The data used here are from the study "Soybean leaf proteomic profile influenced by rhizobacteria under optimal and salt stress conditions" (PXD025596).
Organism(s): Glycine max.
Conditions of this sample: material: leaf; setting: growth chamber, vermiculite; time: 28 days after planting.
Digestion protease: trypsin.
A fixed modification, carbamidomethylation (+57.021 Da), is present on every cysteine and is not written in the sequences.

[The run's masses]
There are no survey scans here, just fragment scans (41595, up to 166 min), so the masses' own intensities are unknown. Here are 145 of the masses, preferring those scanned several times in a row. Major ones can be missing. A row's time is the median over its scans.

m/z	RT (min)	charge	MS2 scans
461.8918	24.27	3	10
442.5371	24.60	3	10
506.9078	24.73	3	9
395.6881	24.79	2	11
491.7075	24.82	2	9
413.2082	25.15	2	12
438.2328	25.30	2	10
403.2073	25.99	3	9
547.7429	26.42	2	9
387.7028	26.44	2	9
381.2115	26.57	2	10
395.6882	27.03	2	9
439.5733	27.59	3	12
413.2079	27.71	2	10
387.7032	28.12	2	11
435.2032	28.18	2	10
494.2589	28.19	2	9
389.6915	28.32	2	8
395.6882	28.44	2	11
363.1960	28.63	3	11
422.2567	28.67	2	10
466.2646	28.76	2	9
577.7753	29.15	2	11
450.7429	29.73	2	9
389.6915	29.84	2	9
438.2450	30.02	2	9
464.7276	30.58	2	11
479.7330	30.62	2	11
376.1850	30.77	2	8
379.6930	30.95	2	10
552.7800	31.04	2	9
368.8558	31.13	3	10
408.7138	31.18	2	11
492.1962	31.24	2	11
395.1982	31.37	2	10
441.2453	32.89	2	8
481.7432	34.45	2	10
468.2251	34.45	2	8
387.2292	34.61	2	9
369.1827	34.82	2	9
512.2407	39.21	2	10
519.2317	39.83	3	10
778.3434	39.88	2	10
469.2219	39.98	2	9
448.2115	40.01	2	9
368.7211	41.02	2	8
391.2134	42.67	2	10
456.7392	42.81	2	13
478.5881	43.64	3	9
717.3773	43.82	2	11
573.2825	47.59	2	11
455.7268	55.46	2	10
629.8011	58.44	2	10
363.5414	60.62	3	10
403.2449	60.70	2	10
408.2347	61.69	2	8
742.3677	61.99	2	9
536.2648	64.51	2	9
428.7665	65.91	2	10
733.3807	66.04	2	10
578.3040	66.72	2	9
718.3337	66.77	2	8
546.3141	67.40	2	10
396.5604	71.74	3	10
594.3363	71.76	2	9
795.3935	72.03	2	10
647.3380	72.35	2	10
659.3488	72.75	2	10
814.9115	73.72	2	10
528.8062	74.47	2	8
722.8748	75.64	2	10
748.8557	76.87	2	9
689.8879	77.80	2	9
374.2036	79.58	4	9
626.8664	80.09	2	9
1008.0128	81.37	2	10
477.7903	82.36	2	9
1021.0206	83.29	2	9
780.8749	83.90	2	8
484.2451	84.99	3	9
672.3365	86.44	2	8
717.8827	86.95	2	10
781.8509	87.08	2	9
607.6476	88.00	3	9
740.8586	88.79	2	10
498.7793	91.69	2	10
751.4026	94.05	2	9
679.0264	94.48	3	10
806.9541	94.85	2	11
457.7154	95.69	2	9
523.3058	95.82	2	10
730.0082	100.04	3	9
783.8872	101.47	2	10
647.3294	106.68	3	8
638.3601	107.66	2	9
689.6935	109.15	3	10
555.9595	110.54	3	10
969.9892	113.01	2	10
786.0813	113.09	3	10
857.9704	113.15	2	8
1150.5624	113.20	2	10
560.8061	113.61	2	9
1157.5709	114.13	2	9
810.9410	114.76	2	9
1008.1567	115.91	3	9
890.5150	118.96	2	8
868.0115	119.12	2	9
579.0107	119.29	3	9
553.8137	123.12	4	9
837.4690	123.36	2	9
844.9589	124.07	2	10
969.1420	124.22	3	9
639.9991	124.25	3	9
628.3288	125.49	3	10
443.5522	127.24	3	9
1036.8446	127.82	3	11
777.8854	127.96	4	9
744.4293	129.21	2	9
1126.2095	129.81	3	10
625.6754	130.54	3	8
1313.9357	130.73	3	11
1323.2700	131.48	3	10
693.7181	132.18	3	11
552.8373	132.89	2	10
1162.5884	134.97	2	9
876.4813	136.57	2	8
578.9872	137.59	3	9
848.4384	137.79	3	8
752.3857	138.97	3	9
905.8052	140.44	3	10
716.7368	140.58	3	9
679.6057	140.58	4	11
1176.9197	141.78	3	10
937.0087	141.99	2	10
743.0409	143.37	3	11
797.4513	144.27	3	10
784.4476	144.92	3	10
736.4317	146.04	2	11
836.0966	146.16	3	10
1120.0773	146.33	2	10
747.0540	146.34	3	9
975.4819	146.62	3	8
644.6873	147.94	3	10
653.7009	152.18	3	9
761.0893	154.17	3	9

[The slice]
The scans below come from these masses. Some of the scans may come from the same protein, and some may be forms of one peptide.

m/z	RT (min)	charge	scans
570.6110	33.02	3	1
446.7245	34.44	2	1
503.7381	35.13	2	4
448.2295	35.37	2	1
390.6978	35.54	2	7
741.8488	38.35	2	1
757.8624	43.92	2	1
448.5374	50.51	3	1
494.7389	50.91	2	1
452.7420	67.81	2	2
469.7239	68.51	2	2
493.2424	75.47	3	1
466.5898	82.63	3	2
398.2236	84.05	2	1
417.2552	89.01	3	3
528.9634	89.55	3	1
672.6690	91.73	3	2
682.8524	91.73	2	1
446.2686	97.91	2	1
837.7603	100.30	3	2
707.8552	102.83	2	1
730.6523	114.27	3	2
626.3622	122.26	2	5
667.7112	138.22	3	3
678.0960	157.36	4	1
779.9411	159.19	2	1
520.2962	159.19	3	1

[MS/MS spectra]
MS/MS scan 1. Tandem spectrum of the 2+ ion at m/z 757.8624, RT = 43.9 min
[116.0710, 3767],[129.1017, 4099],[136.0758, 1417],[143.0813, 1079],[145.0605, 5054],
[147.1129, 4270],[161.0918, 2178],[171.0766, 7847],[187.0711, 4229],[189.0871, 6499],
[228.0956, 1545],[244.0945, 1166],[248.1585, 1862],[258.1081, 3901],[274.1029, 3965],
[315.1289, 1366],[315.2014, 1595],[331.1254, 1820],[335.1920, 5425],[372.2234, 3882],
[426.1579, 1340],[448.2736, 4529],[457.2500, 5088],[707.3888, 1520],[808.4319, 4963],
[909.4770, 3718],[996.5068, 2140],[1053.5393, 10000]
Candidates, best first:
1. STSGEGSTTSTALSTK, probability 0.99
From: a variant or close relative of Ubiquitin receptor RAD23 (LOC100809066, C6TIN6)
Fragment assignments: 129.1017 is y1-H2O+ | 145.0605 is int(SG) | 147.1129 is y1+ | 161.0918 is a2+ | 171.0766 is b2-H2O+ | 187.0711 is int(GE) | 189.0871 is b2+ | 248.1585 is y2+ | 258.1081 is b3-H2O+ | 274.1029 is int(SGE) | 315.1289 is b4-H2O+ | 331.1254 is int(SGEG) | 335.1920 is y3+ | 448.2736 is y4+ | 707.3888 is y7+ | 808.4319 is y8+ | 909.4770 is y9+ | 996.5068 is y10+ | 1053.5393 is y11+

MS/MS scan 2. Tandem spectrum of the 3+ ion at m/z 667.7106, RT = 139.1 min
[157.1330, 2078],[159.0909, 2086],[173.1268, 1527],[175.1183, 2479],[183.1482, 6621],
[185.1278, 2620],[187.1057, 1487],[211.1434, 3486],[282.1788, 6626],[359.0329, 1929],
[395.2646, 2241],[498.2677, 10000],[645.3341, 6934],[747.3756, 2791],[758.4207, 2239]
Candidates, best first:
1. IPIAILGAEIDHLFPPER, probability 0.90
From: Dienelactone hydrolase domain-containing protein (LOC100813473, I1M160)
Fragment assignments: 157.1330 is int(IA-CO) | 175.1183 is y1+ | 183.1482 is a2+ | 185.1278 is int(IA) | 211.1434 is b2+ | 282.1788 is int(PIA) | 395.2646 is b4+ | 498.2677 is y4+ | 645.3341 is y5+ | 758.4207 is y6+

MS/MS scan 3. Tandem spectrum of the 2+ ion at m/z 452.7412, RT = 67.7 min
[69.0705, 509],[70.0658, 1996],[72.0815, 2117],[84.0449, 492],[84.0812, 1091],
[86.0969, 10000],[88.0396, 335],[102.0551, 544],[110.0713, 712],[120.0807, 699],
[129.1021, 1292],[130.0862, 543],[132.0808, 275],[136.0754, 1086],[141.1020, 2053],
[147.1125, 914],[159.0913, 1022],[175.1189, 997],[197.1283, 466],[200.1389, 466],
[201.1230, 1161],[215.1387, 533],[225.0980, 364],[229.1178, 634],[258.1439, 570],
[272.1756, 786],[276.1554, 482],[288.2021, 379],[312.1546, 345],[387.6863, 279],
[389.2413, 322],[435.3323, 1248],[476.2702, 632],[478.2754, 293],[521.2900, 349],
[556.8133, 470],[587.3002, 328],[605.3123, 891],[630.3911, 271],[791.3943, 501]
Candidates, best first:
1. IWESLEK, probability 0.90
2. IWEISEK, probability 0.05
The evidence is split between these peptides.
From: CSC1-like protein ERD4 (LOC100799097, I1MF04)
Fragment assignments for the first candidate: 84.0449 is immonium E-H2O | 84.0812 is immonium K-NH3 | 86.0969 is immonium L/I | 102.0551 is immonium E | 129.1021 is y1-H2O+ | 130.0862 is y1-NH3+ | 147.1125 is y1+ | 159.0913 is immonium W | 201.1230 is int(SL) | 258.1439 is y2-H2O+ | 272.1756 is a2+ | 276.1554 is y2+ | 387.6863 is y6-NH3++ | 389.2413 is y3+ | 476.2702 is y4+ | 587.3002 is y5-H2O+ | 605.3123 is y5+ | 791.3943 is y6+

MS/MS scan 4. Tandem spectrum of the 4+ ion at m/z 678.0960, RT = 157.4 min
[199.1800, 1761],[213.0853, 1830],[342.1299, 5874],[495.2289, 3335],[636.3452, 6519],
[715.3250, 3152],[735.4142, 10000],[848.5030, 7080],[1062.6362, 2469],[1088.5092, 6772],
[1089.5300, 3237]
Candidates, best first:
1. HTGHAIQEDVPDEFATLIVNFISR, probability 0.90
From: Protein phosphatase methylesterase 1 (LOC100797966, I1LG41)
Fragment assignments: 342.1299 is int(PDE) | 495.2289 is b9++ | 636.3452 is y5+ | 715.3250 is b13++ | 735.4142 is y6+ | 848.5030 is y7+ | 1062.6362 is y9+ | 1088.5092 is b10+

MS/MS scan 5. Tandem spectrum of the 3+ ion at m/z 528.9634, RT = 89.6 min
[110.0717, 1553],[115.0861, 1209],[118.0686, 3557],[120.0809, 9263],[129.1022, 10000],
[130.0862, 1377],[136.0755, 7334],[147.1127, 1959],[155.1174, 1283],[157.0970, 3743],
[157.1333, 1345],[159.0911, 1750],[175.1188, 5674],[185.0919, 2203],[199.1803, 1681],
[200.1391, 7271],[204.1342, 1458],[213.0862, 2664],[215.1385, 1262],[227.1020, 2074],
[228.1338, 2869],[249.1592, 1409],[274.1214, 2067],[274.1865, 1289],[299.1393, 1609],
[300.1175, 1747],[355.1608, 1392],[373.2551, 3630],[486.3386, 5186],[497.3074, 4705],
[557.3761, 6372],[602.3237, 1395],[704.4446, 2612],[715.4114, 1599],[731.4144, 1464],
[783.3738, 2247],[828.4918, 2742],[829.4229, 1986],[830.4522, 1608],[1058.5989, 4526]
Candidates, best first:
1. SPDVKPEQFAIVVR, probability 0.99
From: CSC1-like protein ERD4 (LOC100799097, I1MF04)
Fragment assignments: 120.0809 is immonium F | 157.0970 is a2+ | 175.1188 is y1+ | 185.0919 is b2+ | 274.1865 is y2+ | 300.1175 is b3+ | 355.1608 is int(PEQ) | 373.2551 is y3+ | 486.3386 is y4+ | 557.3761 is y5+ | 704.4446 is y6+ | 1058.5989 is y9+

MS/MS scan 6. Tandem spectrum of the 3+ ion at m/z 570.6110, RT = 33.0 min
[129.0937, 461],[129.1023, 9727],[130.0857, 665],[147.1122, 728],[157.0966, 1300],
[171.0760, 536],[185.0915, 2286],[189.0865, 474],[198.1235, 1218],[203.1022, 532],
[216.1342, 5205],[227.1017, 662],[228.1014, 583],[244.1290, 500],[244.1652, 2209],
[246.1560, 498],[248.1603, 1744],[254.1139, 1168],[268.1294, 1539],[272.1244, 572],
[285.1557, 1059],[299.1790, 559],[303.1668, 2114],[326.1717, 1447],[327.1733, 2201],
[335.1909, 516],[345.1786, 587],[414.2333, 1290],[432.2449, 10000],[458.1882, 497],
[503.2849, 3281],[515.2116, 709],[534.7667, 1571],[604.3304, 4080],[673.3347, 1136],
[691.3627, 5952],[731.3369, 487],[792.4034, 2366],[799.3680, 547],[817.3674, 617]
Candidates, best first:
1. SKSPSGEGSTTSTAPSTK, probability 0.99
From: a variant or close relative of Ubiquitin receptor RAD23 (LOC100809066, C6TIN6)
Fragment assignments: 129.1023 is y1-H2O+ | 130.0857 is y1-NH3+ | 147.1122 is y1+ | 157.0966 is int(SP-CO) | 171.0760 is int(ST-H2O) | 185.0915 is int(SP) | 189.0865 is int(ST) | 198.1235 is b2-H2O+ | 203.1022 is int(TT) | 216.1342 is b2+ | 244.1290 is b5++ | 248.1603 is y2+ | 254.1139 is int(SPS-H2O) | 272.1244 is int(SPS) | 285.1557 is b3-H2O+ | 303.1668 is b3+ | 335.1909 is y3+ | 414.2333 is y4-H2O+ | 432.2449 is y4+ | 503.2849 is y5+ | 515.2116 is int(PSGEGS) | 604.3304 is y6+ | 691.3627 is y7+ | 792.4034 is y8+ | 817.3674 is b9+

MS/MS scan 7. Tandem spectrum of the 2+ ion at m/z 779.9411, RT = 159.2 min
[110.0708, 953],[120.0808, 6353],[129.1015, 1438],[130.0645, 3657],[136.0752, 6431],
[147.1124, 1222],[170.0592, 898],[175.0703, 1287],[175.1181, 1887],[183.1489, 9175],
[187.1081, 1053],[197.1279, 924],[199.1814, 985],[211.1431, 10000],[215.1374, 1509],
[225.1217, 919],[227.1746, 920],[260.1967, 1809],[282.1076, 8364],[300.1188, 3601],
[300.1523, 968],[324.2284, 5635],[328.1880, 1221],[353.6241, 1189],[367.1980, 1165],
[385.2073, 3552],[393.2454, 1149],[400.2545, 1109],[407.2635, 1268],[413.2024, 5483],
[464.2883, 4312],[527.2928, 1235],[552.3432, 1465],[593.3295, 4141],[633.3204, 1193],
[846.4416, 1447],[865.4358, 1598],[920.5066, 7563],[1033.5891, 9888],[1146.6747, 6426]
Candidates, best first:
1. DSPLLLDVLEGFLK, probability 0.99
From: Uncharacterized protein (LOC100784351, I1LFH2)
Fragment assignments: 120.0808 is immonium F | 129.1015 is y1-H2O+ | 147.1124 is y1+ | 175.0703 is a2+ | 183.1489 is int(PL-CO) | 199.1814 is int(LL-CO) | 211.1431 is int(PL) | 227.1746 is int(LL) | 260.1967 is y2+ | 282.1076 is b3-H2O+ | 300.1188 is b3+ | 300.1523 is int(LEG) | 324.2284 is int(PLL) | 328.1880 is int(LDV) | 385.2073 is a4+ | 407.2635 is y3+ | 413.2024 is b4+ | 464.2883 is y4+ | 593.3295 is y5+ | 920.5066 is y8+ | 1033.5891 is y9+ | 1146.6747 is y10+

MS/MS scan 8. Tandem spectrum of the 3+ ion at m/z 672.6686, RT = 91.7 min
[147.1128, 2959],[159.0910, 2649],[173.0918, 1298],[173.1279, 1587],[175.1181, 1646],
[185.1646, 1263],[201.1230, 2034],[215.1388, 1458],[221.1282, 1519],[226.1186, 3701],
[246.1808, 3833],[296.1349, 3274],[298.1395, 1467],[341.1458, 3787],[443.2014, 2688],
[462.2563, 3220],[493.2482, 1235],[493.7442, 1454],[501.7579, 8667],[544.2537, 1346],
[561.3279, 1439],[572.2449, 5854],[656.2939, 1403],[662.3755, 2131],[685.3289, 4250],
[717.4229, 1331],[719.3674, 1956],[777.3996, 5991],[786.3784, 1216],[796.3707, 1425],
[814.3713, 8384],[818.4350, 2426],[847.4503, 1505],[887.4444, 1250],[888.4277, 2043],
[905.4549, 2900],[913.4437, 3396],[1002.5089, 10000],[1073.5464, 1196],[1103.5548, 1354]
Candidates, best first:
1. GTHFEIEVTPQDTVSEVK, probability 0.99
From: a variant or close relative of Ubiquitin receptor RAD23 (LOC100809066, C6TIN6)
Fragment assignments: 147.1128 is y1+ | 173.1279 is int(VT-CO) | 201.1230 is int(VT) | 226.1186 is int(PQ) | 246.1808 is y2+ | 296.1349 is b3+ | 341.1458 is int(PQD) | 443.2014 is b4+ | 462.2563 is y4+ | 493.2482 is y9-NH3++ | 501.7579 is y9++ | 544.2537 is a5+ | 561.3279 is y5+ | 572.2449 is b5+ | 662.3755 is y6+ | 685.3289 is b6+ | 777.3996 is y7+ | 786.3784 is a7+ | 814.3713 is b7+ | 887.4444 is y8-H2O+ | 888.4277 is y8-NH3+ | 905.4549 is y8+ | 913.4437 is b8+ | 1002.5089 is y9+ | 1103.5548 is y10+

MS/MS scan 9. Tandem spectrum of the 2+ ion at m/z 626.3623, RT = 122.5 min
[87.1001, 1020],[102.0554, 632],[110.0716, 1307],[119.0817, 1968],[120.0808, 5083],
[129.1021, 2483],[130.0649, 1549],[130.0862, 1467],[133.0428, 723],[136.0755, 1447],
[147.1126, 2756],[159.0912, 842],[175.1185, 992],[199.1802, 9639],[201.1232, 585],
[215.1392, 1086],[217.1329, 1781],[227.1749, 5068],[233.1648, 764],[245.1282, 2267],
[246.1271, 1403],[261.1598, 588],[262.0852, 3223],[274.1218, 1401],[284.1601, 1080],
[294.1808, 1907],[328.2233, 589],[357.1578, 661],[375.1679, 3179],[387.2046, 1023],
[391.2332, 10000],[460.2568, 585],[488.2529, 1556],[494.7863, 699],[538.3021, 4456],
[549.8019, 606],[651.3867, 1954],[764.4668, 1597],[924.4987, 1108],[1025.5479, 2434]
Candidates, best first:
1. LLTCIIFPFK, probability 0.99
From: WBb98N11.9 protein (LOC100306609, C6T049)
Fragment assignments: 120.0808 is immonium F | 129.1021 is y1-H2O+ | 130.0862 is y1-NH3+ | 133.0428 is immonium C(cam) | 147.1126 is y1+ | 199.1802 is a2+ | 215.1392 is int(LT) | 217.1329 is int(FP-CO) | 227.1749 is b2+ | 233.1648 is int(IF-CO) | 245.1282 is int(FP) | 246.1271 is int(CI-CO) | 261.1598 is int(IF) | 262.0852 is int(TC) | 274.1218 is int(CI) | 294.1808 is y2+ | 328.2233 is b3+ | 357.1578 is int(LTC-H2O) | 375.1679 is int(LTC) | 387.2046 is int(CII) | 391.2332 is y3+ | 460.2568 is a4+ | 488.2529 is b4+ | 538.3021 is y4+ | 651.3867 is y5+ | 764.4668 is y6+ | 924.4987 is y7+ | 1025.5479 is y8+

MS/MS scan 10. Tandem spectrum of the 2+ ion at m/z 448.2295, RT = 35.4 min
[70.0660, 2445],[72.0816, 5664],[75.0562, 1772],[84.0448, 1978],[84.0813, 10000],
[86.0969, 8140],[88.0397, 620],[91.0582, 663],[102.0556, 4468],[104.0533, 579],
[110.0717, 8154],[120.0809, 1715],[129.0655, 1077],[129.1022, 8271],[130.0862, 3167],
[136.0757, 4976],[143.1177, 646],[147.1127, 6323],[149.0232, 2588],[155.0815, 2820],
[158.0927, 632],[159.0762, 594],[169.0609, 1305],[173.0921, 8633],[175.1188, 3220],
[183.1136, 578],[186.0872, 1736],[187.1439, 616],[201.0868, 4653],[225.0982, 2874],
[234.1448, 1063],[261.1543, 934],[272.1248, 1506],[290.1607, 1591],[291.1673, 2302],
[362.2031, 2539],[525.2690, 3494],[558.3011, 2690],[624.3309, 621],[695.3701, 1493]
Candidates, best first:
1. AEAVYAGSK, probability 0.99
From: CSC1-like protein ERD4 (LOC100799097, I1MF04)
Fragment assignments: 72.0816 is immonium V | 84.0448 is immonium E-H2O | 84.0813 is immonium K-NH3 | 102.0556 is immonium E | 129.1022 is y1-H2O+ | 130.0862 is y1-NH3+ | 136.0757 is immonium Y | 147.1127 is y1+ | 173.0921 is a2+ | 201.0868 is b2+ | 234.1448 is y2+ | 272.1248 is b3+ | 291.1673 is y3+ | 362.2031 is y4+ | 525.2690 is y5+ | 624.3309 is y6+ | 695.3701 is y7+

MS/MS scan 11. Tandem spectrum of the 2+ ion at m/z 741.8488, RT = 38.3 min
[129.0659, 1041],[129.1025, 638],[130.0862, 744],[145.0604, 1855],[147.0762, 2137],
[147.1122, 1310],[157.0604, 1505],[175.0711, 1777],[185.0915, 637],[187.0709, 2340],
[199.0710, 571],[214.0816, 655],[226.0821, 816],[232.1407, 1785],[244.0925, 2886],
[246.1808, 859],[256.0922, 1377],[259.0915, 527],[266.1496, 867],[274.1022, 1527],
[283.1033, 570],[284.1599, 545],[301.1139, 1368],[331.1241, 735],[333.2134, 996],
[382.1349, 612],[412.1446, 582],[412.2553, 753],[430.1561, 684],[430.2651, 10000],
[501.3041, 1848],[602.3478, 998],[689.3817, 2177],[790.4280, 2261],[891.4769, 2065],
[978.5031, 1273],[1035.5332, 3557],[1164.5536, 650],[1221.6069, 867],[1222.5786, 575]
Candidates, best first:
1. SSSGEGSTTSTAPSVK, probability 0.99
From: Ubiquitin receptor RAD23 (LOC100809066, C6TIN6)
Fragment assignments: 129.1025 is y1-H2O+ | 130.0862 is y1-NH3+ | 145.0604 is int(SG) | 147.0762 is a2+ | 147.1122 is y1+ | 157.0604 is b2-H2O+ | 175.0711 is b2+ | 185.0915 is int(PS) | 187.0709 is int(GE) | 244.0925 is b3-H2O+ | 246.1808 is y2+ | 256.0922 is int(SGE-H2O) | 266.1496 is int(PSV-H2O) | 274.1022 is int(SGE) | 284.1599 is int(PSV) | 301.1139 is b4-H2O+ | 331.1241 is int(SGEG) | 333.2134 is y3+ | 412.2553 is y4-H2O+ | 430.1561 is b5-H2O+ | 430.2651 is y4+ | 501.3041 is y5+ | 602.3478 is y6+ | 689.3817 is y7+ | 790.4280 is y8+ | 891.4769 is y9+ | 978.5031 is y10+ | 1035.5332 is y11+ | 1221.6069 is y13+

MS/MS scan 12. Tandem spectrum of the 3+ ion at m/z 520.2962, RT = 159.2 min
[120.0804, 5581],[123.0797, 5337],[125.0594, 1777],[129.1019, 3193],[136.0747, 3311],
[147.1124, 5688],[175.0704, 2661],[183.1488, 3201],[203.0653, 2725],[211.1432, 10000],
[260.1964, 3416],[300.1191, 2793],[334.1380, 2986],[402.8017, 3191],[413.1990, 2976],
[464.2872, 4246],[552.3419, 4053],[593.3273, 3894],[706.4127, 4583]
Same neutral mass as scan 7, at another charge and at about the same time. Shared peaks include scan 7's b3+, b4+, y1+, y2+, y4+ and y5+.
Candidates, best first:
1. DSPLLLDVLEGFLK, probability 0.99
From: Uncharacterized protein (LOC100784351, I1LFH2)
Fragment assignments: 120.0804 is immonium F | 129.1019 is y1-H2O+ | 147.1124 is y1+ | 175.0704 is a2+ | 183.1488 is int(PL-CO) | 203.0653 is b2+ | 211.1432 is int(PL) | 260.1964 is y2+ | 300.1191 is b3+ | 334.1380 is int(EGF) | 413.1990 is b4+ | 464.2872 is y4+ | 552.3419 is int(PLLLD) | 593.3273 is y5+ | 706.4127 is y6+

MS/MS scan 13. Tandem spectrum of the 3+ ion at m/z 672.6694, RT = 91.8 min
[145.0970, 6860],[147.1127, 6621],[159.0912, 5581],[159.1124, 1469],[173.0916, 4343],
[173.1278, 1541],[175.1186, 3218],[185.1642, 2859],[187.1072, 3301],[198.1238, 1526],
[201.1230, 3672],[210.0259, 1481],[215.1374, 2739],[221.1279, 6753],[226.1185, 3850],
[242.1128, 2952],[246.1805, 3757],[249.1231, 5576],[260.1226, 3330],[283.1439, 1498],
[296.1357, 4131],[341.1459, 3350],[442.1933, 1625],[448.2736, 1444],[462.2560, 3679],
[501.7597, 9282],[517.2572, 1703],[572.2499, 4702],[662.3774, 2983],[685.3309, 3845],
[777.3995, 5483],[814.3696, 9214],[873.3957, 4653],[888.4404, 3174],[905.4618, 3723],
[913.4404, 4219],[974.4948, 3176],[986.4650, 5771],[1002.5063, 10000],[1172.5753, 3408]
The same precursor as scan 8 and at about the same time. Shared peaks include scan 8's y1+, y2+, y4+, y6+, y7+, y8+, y9+ and y9++.
Candidates, best first:
1. GTHFEIEVTPQDTVSEVK, probability 0.99
From: a variant or close relative of Ubiquitin receptor RAD23 (LOC100809066, C6TIN6)
Fragment assignments: 147.1127 is y1+ | 159.1124 is int(VS-CO) | 173.1278 is int(VT-CO) | 187.1072 is int(VS) | 198.1238 is int(PQ-CO) | 201.1230 is int(VT) | 226.1185 is int(PQ) | 246.1805 is y2+ | 296.1357 is b3+ | 341.1459 is int(PQD) | 442.1933 is int(TPQD) | 462.2560 is y4+ | 501.7597 is y9++ | 572.2499 is b5+ | 662.3774 is y6+ | 685.3309 is b6+ | 777.3995 is y7+ | 814.3696 is b7+ | 888.4404 is y8-NH3+ | 905.4618 is y8+ | 913.4404 is b8+ | 1002.5063 is y9+

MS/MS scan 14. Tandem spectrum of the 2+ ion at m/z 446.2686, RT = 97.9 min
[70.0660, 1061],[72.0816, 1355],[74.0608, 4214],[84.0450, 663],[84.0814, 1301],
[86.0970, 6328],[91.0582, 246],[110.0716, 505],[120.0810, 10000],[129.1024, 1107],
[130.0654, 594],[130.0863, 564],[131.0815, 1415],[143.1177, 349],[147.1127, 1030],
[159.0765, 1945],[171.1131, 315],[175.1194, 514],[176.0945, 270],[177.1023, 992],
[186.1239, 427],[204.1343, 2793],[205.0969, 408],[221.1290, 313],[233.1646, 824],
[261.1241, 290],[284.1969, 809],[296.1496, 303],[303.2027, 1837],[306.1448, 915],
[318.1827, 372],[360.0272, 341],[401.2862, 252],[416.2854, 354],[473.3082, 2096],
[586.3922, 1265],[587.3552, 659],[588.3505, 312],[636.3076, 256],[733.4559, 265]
Candidates, best first:
1. TGFLGLVGK, probability 0.99
From: CSC1-like protein ERD4 (LOC100799097, I1MF04)
Fragment assignments: 72.0816 is immonium V | 74.0608 is a1+ | 84.0814 is immonium K-NH3 | 86.0970 is immonium L/I | 120.0810 is immonium F | 129.1024 is y1-H2O+ | 130.0863 is y1-NH3+ | 131.0815 is a2+ | 143.1177 is int(LG-CO) | 147.1127 is y1+ | 159.0765 is b2+ | 171.1131 is int(LG) | 177.1023 is int(GF-CO) | 186.1239 is y2-H2O+ | 204.1343 is y2+ | 205.0969 is int(GF) | 284.1969 is int(LGL) | 303.2027 is y3+ | 306.1448 is b3+ | 318.1827 is int(GFL) | 416.2854 is y4+ | 473.3082 is y5+ | 586.3922 is y6+ | 733.4559 is y7+

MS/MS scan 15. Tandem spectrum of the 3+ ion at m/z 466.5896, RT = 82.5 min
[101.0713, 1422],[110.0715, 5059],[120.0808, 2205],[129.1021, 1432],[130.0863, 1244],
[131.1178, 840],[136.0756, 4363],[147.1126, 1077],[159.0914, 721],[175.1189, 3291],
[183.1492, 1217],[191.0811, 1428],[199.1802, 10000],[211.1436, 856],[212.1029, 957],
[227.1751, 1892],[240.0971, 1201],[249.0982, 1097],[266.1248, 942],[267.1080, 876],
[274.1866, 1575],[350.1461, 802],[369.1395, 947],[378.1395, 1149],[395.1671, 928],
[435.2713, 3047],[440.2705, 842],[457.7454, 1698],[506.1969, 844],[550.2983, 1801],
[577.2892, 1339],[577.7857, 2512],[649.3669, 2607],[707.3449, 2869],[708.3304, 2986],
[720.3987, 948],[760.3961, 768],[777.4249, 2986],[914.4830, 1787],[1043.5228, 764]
Candidates, best first:
1. LIQEHQVDFLR, probability 0.99
From: Ubiquitin receptor RAD23 (LOC100809066, C6TIN6)
Fragment assignments: 101.0713 is immonium Q | 110.0715 is immonium H | 120.0808 is immonium F | 175.1189 is y1+ | 199.1802 is a2+ | 227.1751 is b2+ | 249.0982 is int(EH-H2O) | 266.1248 is int(HQ) | 267.1080 is int(EH) | 395.1671 is int(QEH) | 435.2713 is y3+ | 457.7454 is y7++ | 550.2983 is y4+ | 577.2892 is y9-H2O++ | 577.7857 is y9-NH3++ | 649.3669 is y5+ | 760.3961 is y6-NH3+ | 777.4249 is y6+ | 914.4830 is y7+ | 1043.5228 is y8+

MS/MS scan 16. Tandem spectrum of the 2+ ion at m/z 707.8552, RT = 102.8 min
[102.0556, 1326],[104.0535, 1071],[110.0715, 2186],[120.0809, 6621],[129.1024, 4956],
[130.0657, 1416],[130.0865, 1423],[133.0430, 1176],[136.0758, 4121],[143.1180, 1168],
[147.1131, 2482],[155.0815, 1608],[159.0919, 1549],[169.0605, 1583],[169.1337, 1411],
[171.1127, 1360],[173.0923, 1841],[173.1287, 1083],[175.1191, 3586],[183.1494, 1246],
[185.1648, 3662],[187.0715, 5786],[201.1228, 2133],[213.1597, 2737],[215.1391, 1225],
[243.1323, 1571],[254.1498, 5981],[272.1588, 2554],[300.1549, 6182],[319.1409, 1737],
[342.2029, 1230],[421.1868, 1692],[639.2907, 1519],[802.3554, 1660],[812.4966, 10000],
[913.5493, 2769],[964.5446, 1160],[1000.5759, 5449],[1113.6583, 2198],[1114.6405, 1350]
Candidates, best first:
1. ATVLEVYFACNK, probability 0.99
From: Ubiquitin receptor RAD23 (LOC100809066, C6TIN6)
Fragment assignments: 102.0556 is immonium E | 120.0809 is immonium F | 129.1024 is y1-H2O+ | 130.0865 is y1-NH3+ | 133.0430 is immonium C(cam) | 136.0758 is immonium Y | 147.1131 is y1+ | 155.0815 is b2-H2O+ | 173.0923 is b2+ | 254.1498 is b3-H2O+ | 272.1588 is b3+ | 342.2029 is int(VLE) | 421.1868 is y3+ | 639.2907 is y5+ | 802.3554 is y6+
Further peaks fit a co-eluting peptide: EGILSTPAVSAVIR/2 at m/z 706.91, with 175.1191 is y1+ | 187.0715 is b2+ | 300.1549 is b3+ | 812.4966 is y8+ | 913.5493 is y9+ | 1000.5759 is y10+ | 1113.6583 is y11+

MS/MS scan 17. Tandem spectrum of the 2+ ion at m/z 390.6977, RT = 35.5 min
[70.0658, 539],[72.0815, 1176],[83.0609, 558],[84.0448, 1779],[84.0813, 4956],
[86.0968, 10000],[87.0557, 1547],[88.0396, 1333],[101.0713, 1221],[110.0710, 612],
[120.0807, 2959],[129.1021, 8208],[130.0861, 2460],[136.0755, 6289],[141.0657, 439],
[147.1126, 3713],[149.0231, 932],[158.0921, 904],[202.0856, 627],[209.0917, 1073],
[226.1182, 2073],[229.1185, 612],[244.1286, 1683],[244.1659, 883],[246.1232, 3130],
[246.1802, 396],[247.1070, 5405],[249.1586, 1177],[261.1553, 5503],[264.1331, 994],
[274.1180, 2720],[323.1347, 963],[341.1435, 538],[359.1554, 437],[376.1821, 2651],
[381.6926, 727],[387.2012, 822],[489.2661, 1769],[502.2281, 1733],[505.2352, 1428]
Candidates, best first: no reliable match

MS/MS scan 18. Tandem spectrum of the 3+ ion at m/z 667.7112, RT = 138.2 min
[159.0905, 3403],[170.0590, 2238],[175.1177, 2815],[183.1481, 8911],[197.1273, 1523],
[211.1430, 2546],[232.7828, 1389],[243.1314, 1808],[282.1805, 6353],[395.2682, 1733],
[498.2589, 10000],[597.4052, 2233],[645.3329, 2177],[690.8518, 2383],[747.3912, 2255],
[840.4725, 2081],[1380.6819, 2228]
The same precursor as scan 2. The peaks in common include that scan's b2+, b4+, y1+, y4+ and y5+.
Candidates, best first:
1. IPIAILGAEIDHLFPPER, probability 0.90
From: Dienelactone hydrolase domain-containing protein (LOC100813473, I1M160)
Fragment assignments: 175.1177 is y1+ | 183.1481 is a2+ | 211.1430 is b2+ | 243.1314 is int(EI) | 282.1805 is int(PIA) | 395.2682 is b4+ | 498.2589 is y4+ | 645.3329 is y5+ | 690.8518 is y12++ | 747.3912 is y13++ | 840.4725 is b16-H2O++ | 1380.6819 is y12+

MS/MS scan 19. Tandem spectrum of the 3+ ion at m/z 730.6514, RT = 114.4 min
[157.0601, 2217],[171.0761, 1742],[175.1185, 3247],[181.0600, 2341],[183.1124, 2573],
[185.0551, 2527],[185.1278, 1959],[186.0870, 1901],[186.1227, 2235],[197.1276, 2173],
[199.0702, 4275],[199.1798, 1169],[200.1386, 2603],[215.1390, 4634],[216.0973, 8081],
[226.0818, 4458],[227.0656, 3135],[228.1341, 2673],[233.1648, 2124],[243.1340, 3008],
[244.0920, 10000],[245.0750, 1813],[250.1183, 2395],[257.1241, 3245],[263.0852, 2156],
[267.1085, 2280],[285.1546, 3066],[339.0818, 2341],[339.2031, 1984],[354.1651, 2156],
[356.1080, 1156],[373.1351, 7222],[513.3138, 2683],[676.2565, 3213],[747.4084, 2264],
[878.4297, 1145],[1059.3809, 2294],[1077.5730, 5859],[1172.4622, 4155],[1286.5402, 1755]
Candidates, best first:
1. NEELAANYLLDHMHEFDE, probability 0.90
From: Ubiquitin receptor RAD23 (LOC100809066, C6TIN6)
Fragment assignments: 216.0973 is a2+ | 226.0818 is b2-H2O+ | 227.0656 is b2-NH3+ | 244.0920 is b2+ | 245.0750 is y2-H2O+ | 257.1241 is int(AAN) | 263.0852 is y2+ | 356.1080 is b3-NH3+ | 373.1351 is b3+ | 676.2565 is y5+ | 1059.3809 is y8+ | 1172.4622 is y9+

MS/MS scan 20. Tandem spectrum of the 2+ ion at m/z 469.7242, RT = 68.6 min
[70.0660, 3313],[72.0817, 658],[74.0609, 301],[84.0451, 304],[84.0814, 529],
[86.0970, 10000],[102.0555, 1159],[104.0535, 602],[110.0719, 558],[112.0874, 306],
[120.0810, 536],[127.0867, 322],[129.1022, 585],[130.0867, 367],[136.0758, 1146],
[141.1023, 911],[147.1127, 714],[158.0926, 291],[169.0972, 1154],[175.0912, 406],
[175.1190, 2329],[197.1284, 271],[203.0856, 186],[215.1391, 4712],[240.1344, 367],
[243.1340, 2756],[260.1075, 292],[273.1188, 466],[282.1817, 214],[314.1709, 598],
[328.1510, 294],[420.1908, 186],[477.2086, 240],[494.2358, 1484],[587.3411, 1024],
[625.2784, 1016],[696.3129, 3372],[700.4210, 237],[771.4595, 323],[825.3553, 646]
Candidates, best first:
1. LEAMGFDR, probability 0.99
From: Ubiquitin receptor RAD23 (LOC100809066, C6TIN6)
Fragment assignments: 84.0451 is immonium E-H2O | 86.0970 is immonium L/I | 102.0555 is immonium E | 104.0535 is immonium M | 112.0874 is immonium R-NH3 | 120.0810 is immonium F | 158.0926 is y1-NH3+ | 175.0912 is int(AM-CO) | 175.1190 is y1+ | 203.0856 is int(AM) | 215.1391 is a2+ | 243.1340 is b2+ | 260.1075 is int(AMG) | 273.1188 is y2-NH3+ | 314.1709 is b3+ | 420.1908 is y3-NH3+ | 477.2086 is y4-NH3+ | 494.2358 is y4+ | 625.2784 is y5+ | 696.3129 is y6+ | 825.3553 is y7+

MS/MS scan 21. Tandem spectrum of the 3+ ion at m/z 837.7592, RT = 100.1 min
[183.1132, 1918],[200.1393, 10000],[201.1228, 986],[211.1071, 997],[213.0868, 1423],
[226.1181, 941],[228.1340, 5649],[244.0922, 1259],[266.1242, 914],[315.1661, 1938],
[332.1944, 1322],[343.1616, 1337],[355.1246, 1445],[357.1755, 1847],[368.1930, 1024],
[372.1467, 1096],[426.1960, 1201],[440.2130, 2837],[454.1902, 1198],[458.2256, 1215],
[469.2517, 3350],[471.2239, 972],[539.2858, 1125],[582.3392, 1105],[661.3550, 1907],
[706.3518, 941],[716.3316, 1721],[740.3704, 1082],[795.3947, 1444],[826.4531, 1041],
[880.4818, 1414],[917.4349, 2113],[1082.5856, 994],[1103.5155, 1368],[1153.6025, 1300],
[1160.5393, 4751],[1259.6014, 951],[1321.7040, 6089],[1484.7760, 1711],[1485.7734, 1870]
Candidates, best first:
1. NIETVQGADVYPAAQQMLIHQGK, probability 0.99
From: Ubiquitin receptor RAD23 (LOC100809066, C6TIN6)
Fragment assignments: 183.1132 is int(TV-H2O) | 200.1393 is a2+ | 201.1228 is int(TV) | 211.1071 is b2-NH3+ | 228.1340 is b2+ | 244.0922 is int(GAD) | 266.1242 is int(HQ) | 315.1661 is y3-NH3+ | 332.1944 is y3+ | 343.1616 is int(GADV) | 357.1755 is b3+ | 368.1930 is int(PAAQ) | 440.2130 is b4-H2O+ | 458.2256 is b4+ | 469.2517 is y4+ | 539.2858 is b5-H2O+ | 582.3392 is y5+ | 661.3550 is y12++ | 795.3947 is b8-H2O+ | 826.4531 is y7+ | 1082.5856 is y9+ | 1153.6025 is y10+ | 1321.7040 is y12+ | 1484.7760 is y13+ | 1485.7734 is y13+ isotope

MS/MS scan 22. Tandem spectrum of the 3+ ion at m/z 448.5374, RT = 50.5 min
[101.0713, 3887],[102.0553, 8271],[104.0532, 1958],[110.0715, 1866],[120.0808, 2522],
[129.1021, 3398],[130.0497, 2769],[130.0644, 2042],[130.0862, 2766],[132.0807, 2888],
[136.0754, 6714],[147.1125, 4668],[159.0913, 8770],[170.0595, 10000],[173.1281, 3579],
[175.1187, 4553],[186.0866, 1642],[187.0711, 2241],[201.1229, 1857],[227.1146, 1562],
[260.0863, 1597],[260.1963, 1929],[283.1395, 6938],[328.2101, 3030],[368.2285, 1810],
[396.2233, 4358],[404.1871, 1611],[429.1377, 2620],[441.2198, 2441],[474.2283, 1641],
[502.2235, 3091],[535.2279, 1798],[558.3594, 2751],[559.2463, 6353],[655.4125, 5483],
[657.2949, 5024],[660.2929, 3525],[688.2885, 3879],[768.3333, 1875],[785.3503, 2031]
Candidates, best first:
1. WGSDLQSEHER, probability 0.90
From: asparagine--tRNA ligase (LOC100796860, I1MV15)
Fragment assignments: 101.0713 is immonium Q | 102.0553 is immonium E | 110.0715 is immonium H | 159.0913 is immonium W | 175.1187 is y1+ | 260.0863 is int(GSD) | 441.2198 is y3+ | 559.2463 is b5+ | 657.2949 is y5+ | 768.3333 is y6-NH3+ | 785.3503 is y6+
Further peaks fit a co-eluting peptide: SREEGEPGQIIK/3 at m/z 448.24, with 147.1125 is y1+ | 260.1963 is y2+ | 502.2235 is b4+ | 558.3594 is y5+ | 655.4125 is y6+ | 688.2885 is b6+

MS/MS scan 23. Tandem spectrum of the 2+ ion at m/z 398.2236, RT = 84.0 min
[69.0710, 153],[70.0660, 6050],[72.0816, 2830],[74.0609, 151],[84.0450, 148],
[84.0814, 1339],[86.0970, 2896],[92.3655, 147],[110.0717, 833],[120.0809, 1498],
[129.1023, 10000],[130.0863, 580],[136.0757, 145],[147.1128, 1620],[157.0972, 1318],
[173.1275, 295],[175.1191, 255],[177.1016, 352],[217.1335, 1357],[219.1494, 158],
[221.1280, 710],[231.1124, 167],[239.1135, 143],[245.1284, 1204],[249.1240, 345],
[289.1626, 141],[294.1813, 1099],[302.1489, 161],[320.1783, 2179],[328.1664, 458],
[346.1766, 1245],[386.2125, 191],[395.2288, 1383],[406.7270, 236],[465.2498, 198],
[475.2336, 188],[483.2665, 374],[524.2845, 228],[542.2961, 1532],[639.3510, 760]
Candidates, best first:
1. GVPFTFK, probability 0.99
From: WBb98N11.9 protein (LOC100306609, C6T049)
Fragment assignments: 70.0660 is immonium P | 72.0816 is immonium V | 74.0609 is immonium T | 84.0814 is immonium K-NH3 | 120.0809 is immonium F | 129.1023 is a2+ | 130.0863 is y1-NH3+ | 147.1128 is y1+ | 157.0972 is b2+ | 217.1335 is int(PF-CO) | 221.1280 is int(FT-CO) | 231.1124 is int(FT-H2O) | 245.1284 is int(PF) | 249.1240 is int(FT) | 294.1813 is y2+ | 320.1783 is y5++ | 328.1664 is int(PFT-H2O) | 346.1766 is int(PFT) | 395.2288 is y3+ | 524.2845 is y4-H2O+ | 542.2961 is y4+ | 639.3510 is y5+

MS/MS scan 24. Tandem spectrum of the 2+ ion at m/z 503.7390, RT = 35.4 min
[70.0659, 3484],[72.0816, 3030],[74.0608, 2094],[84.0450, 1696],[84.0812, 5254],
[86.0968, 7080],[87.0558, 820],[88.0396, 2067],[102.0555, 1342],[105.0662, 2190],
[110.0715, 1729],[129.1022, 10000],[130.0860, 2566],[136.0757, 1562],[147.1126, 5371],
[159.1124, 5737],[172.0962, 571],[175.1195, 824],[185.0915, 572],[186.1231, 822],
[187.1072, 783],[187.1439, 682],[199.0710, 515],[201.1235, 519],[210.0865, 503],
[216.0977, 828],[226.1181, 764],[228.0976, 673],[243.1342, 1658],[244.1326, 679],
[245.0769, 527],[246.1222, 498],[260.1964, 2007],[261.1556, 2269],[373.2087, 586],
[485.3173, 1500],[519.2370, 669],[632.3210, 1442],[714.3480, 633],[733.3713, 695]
Candidates, best first:
1. DGTTLEENK, probability 0.75
2. DASTLEENK, probability 0.25
The evidence is split between these peptides.
From: Ubiquitin receptor RAD23 (LOC100809066, C6TIN6), if the peptide is right
Fragment assignments for the first candidate: 74.0608 is immonium T | 84.0450 is immonium E-H2O | 84.0812 is immonium K-NH3 | 86.0968 is immonium L/I | 87.0558 is immonium N | 88.0396 is a1+ | 102.0555 is immonium E | 129.1022 is y1-H2O+ | 130.0860 is y1-NH3+ | 147.1126 is y1+ | 261.1556 is y2+ | 373.2087 is int(GTTL) | 519.2370 is y4+ | 632.3210 is y5+ | 733.3713 is y6+

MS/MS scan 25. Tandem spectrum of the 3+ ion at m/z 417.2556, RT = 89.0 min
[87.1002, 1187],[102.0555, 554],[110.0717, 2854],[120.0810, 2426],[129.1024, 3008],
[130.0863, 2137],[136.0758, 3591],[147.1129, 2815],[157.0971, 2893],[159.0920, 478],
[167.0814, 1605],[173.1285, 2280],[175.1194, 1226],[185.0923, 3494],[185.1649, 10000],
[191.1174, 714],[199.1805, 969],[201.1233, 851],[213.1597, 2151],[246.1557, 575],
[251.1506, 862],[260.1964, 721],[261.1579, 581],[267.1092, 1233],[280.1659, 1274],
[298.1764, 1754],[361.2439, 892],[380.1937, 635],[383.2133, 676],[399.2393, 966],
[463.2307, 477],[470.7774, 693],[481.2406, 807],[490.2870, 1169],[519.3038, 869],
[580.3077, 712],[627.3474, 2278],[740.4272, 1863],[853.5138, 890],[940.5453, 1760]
Candidates, best first:
1. VLPSIIHETLK, probability 0.99
From: Prohibitin (LOC100804529, I1LP54)
Fragment assignments: 102.0555 is immonium E | 110.0717 is immonium H | 129.1024 is y1-H2O+ | 130.0863 is y1-NH3+ | 147.1129 is y1+ | 157.0971 is int(PS-CO) | 167.0814 is int(PS-H2O) | 173.1285 is int(SI-CO) | 185.0923 is int(PS) | 185.1649 is a2+ | 201.1233 is int(SI) | 213.1597 is b2+ | 251.1506 is int(IH) | 260.1964 is y2+ | 267.1092 is int(HE) | 280.1659 is int(LPS-H2O) | 298.1764 is int(LPS) | 361.2439 is y3+ | 380.1937 is int(IHE) | 470.7774 is y8++ | 481.2406 is int(IHET) | 490.2870 is y4+ | 519.3038 is y9++ | 627.3474 is y5+ | 740.4272 is y6+ | 853.5138 is y7+ | 940.5453 is y8+

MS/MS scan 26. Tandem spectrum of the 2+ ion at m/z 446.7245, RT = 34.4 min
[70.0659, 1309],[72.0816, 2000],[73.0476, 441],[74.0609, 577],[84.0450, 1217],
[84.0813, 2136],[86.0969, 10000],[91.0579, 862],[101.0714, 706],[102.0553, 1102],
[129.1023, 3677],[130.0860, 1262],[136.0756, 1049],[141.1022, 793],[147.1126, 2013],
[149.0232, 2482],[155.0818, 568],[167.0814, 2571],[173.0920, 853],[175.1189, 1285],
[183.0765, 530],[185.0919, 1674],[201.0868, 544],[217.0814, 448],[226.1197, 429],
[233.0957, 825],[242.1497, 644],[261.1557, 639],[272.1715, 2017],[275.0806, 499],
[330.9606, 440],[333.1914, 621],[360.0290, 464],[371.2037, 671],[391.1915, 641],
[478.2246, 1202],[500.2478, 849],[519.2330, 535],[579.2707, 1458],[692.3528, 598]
Candidates, best first:
1. EALTSSER, probability 0.85
From: CSC1-like protein ERD4 (LOC100799097, I1MF04)
Fragment assignments: 74.0609 is immonium T | 84.0450 is immonium E-H2O | 86.0969 is immonium L/I | 102.0553 is a1+ | 173.0920 is a2+ | 175.1189 is y1+ | 183.0765 is b2-H2O+ | 201.0868 is b2+ | 391.1915 is y3+ | 478.2246 is y4+ | 579.2707 is y5+ | 692.3528 is y6+

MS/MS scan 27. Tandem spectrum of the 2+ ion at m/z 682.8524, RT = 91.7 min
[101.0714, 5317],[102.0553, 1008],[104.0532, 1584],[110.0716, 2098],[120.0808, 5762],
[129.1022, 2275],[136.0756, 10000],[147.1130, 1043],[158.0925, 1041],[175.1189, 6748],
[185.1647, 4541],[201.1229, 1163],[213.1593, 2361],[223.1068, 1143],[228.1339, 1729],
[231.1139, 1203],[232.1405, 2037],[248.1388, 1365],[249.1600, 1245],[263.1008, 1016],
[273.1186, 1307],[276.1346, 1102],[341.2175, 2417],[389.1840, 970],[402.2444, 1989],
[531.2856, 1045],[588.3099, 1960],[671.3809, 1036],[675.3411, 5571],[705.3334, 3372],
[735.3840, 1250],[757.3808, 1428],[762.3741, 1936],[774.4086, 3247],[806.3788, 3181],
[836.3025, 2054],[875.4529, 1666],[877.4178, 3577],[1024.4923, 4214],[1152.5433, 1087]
Candidates, best first:
1. LVQFATGMDNIR, probability 0.99
From: asparagine--tRNA ligase (LOC100796860, I1MV15)
Fragment assignments: 101.0714 is immonium Q | 104.0532 is immonium M | 120.0808 is immonium F | 158.0925 is y1-NH3+ | 175.1189 is y1+ | 185.1647 is a2+ | 213.1593 is b2+ | 228.1339 is int(VQ) | 248.1388 is int(QF-CO) | 276.1346 is int(QF) | 341.2175 is b3+ | 402.2444 is y3+ | 705.3334 is y6+ | 806.3788 is y7+ | 877.4178 is y8+ | 1024.4923 is y9+ | 1152.5433 is y10+

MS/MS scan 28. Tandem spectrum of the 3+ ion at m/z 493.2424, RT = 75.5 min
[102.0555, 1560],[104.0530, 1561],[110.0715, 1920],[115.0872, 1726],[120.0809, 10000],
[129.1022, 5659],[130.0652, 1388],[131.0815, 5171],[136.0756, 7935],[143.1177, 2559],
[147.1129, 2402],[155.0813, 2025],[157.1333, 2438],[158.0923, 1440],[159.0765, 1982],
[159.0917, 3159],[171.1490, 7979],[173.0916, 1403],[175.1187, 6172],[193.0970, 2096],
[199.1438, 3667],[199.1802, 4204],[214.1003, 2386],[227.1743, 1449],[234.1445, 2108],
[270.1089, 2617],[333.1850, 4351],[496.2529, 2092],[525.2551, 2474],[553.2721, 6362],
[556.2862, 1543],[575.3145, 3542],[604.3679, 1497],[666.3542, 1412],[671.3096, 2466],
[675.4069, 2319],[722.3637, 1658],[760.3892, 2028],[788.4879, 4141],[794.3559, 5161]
Candidates, best first:
1. EAWRPGDLGYGTR, probability 0.90
From: CSC1-like protein ERD4 (LOC100799097, I1MF04)
Fragment assignments: 102.0555 is a1+ | 136.0756 is immonium Y | 158.0923 is y1-NH3+ | 159.0917 is immonium W | 173.0916 is a2+ | 175.1187 is y1+ | 270.1089 is int(PGD) | 333.1850 is y3+ | 496.2529 is y4+ | 525.2551 is b4-H2O+ | 553.2721 is y5+ | 666.3542 is y6+ | 794.3559 is b7-H2O+

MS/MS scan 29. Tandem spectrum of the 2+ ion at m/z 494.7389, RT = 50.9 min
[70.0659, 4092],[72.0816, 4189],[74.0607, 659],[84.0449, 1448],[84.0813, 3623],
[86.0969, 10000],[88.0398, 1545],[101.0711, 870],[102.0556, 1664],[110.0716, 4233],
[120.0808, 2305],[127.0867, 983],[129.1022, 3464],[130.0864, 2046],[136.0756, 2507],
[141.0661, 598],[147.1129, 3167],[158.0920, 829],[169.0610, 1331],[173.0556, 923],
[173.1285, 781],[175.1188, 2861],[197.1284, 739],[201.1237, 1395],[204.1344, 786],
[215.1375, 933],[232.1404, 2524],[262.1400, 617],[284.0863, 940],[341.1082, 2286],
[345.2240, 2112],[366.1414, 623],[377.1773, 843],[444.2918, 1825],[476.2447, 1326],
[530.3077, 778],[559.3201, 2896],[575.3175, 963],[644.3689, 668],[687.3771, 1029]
Candidates, best first:
1. EGDGADVLGR, probability 0.99
From: asparagine--tRNA ligase (LOC100796860, I1MV15)
Fragment assignments: 72.0816 is immonium V | 84.0449 is immonium E-H2O | 86.0969 is immonium L/I | 88.0398 is immonium D | 102.0556 is a1+ | 158.0920 is y1-NH3+ | 169.0610 is b2-H2O+ | 173.0556 is int(GD) | 175.1188 is y1+ | 232.1404 is y2+ | 284.0863 is b3-H2O+ | 341.1082 is b4-H2O+ | 345.2240 is y3+ | 444.2918 is y4+ | 559.3201 is y5+ | 687.3771 is y7+

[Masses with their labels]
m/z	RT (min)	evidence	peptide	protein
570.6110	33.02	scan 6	SKSPSGEGSTTSTAPSTK	a variant or close relative of Ubiquitin receptor RAD23 (C6TIN6)
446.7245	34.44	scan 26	EALTSSER	CSC1-like protein ERD4 (I1MF04)
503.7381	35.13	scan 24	DGTTLEENK (uncertain)	Ubiquitin receptor RAD23 (C6TIN6), if the peptide is right
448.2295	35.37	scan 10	AEAVYAGSK	CSC1-like protein ERD4 (I1MF04)
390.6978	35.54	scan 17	unlabelled	-
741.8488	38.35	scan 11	SSSGEGSTTSTAPSVK	Ubiquitin receptor RAD23 (C6TIN6)
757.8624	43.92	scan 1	STSGEGSTTSTALSTK	a variant or close relative of Ubiquitin receptor RAD23 (C6TIN6)
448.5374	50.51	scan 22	WGSDLQSEHER	asparagine--tRNA ligase (I1MV15)
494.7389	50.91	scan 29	EGDGADVLGR	asparagine--tRNA ligase (I1MV15)
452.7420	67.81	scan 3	IWESLEK	CSC1-like protein ERD4 (I1MF04)
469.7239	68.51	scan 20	LEAMGFDR	Ubiquitin receptor RAD23 (C6TIN6)
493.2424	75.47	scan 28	EAWRPGDLGYGTR	CSC1-like protein ERD4 (I1MF04)
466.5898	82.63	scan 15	LIQEHQVDFLR	Ubiquitin receptor RAD23 (C6TIN6)
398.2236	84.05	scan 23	GVPFTFK	WBb98N11.9 protein (C6T049)
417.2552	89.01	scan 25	VLPSIIHETLK	Prohibitin (I1LP54)
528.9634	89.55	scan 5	SPDVKPEQFAIVVR	CSC1-like protein ERD4 (I1MF04)
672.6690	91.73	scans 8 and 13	GTHFEIEVTPQDTVSEVK	a variant or close relative of Ubiquitin receptor RAD23 (C6TIN6)
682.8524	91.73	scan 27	LVQFATGMDNIR	asparagine--tRNA ligase (I1MV15)
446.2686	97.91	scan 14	TGFLGLVGK	CSC1-like protein ERD4 (I1MF04)
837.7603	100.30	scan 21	NIETVQGADVYPAAQQMLIHQGK	Ubiquitin receptor RAD23 (C6TIN6)
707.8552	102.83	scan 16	ATVLEVYFACNK	Ubiquitin receptor RAD23 (C6TIN6)
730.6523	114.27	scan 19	NEELAANYLLDHMHEFDE	Ubiquitin receptor RAD23 (C6TIN6)
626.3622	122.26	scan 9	LLTCIIFPFK	WBb98N11.9 protein (C6T049)
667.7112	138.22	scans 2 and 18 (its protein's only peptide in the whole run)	IPIAILGAEIDHLFPPER	Dienelactone hydrolase domain-containing protein (I1M160) (rests on one peptide)
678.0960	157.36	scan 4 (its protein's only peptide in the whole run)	HTGHAIQEDVPDEFATLIVNFISR	Protein phosphatase methylesterase 1 (I1LG41) (rests on one peptide)
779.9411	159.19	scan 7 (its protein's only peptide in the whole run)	DSPLLLDVLEGFLK	Uncharacterized protein (I1LFH2) (rests on one peptide)
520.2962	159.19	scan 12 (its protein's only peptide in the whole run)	DSPLLLDVLEGFLK	Uncharacterized protein (I1LFH2) (rests on one peptide)

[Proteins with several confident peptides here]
- Scans 1, 6, 8, 11, 13, 15, 16, 19, 20 and 21: 9 peptides of Ubiquitin receptor RAD23 (LOC100809066, C6TIN6) or of its close relatives. Scan 24 may belong here too.
- Scans 3, 5, 10, 14, 26 and 28: 6 peptides of CSC1-like protein ERD4 (LOC100799097, I1MF04). These scans cover residues 64-71, 179-192, 234-240, 248-256, 270-278 and 548-560 of its 723 residues.
- Scans 9 and 23: 2 peptides of WBb98N11.9 protein (LOC100306609, C6T049). These scans cover residues 64-70 and 147-156 of its 166 residues.
- Scans 22, 27 and 29: 3 peptides of asparagine--tRNA ligase (LOC100796860, I1MV15). These scans cover residues 84-93, 416-426 and 525-536 of its 550 residues.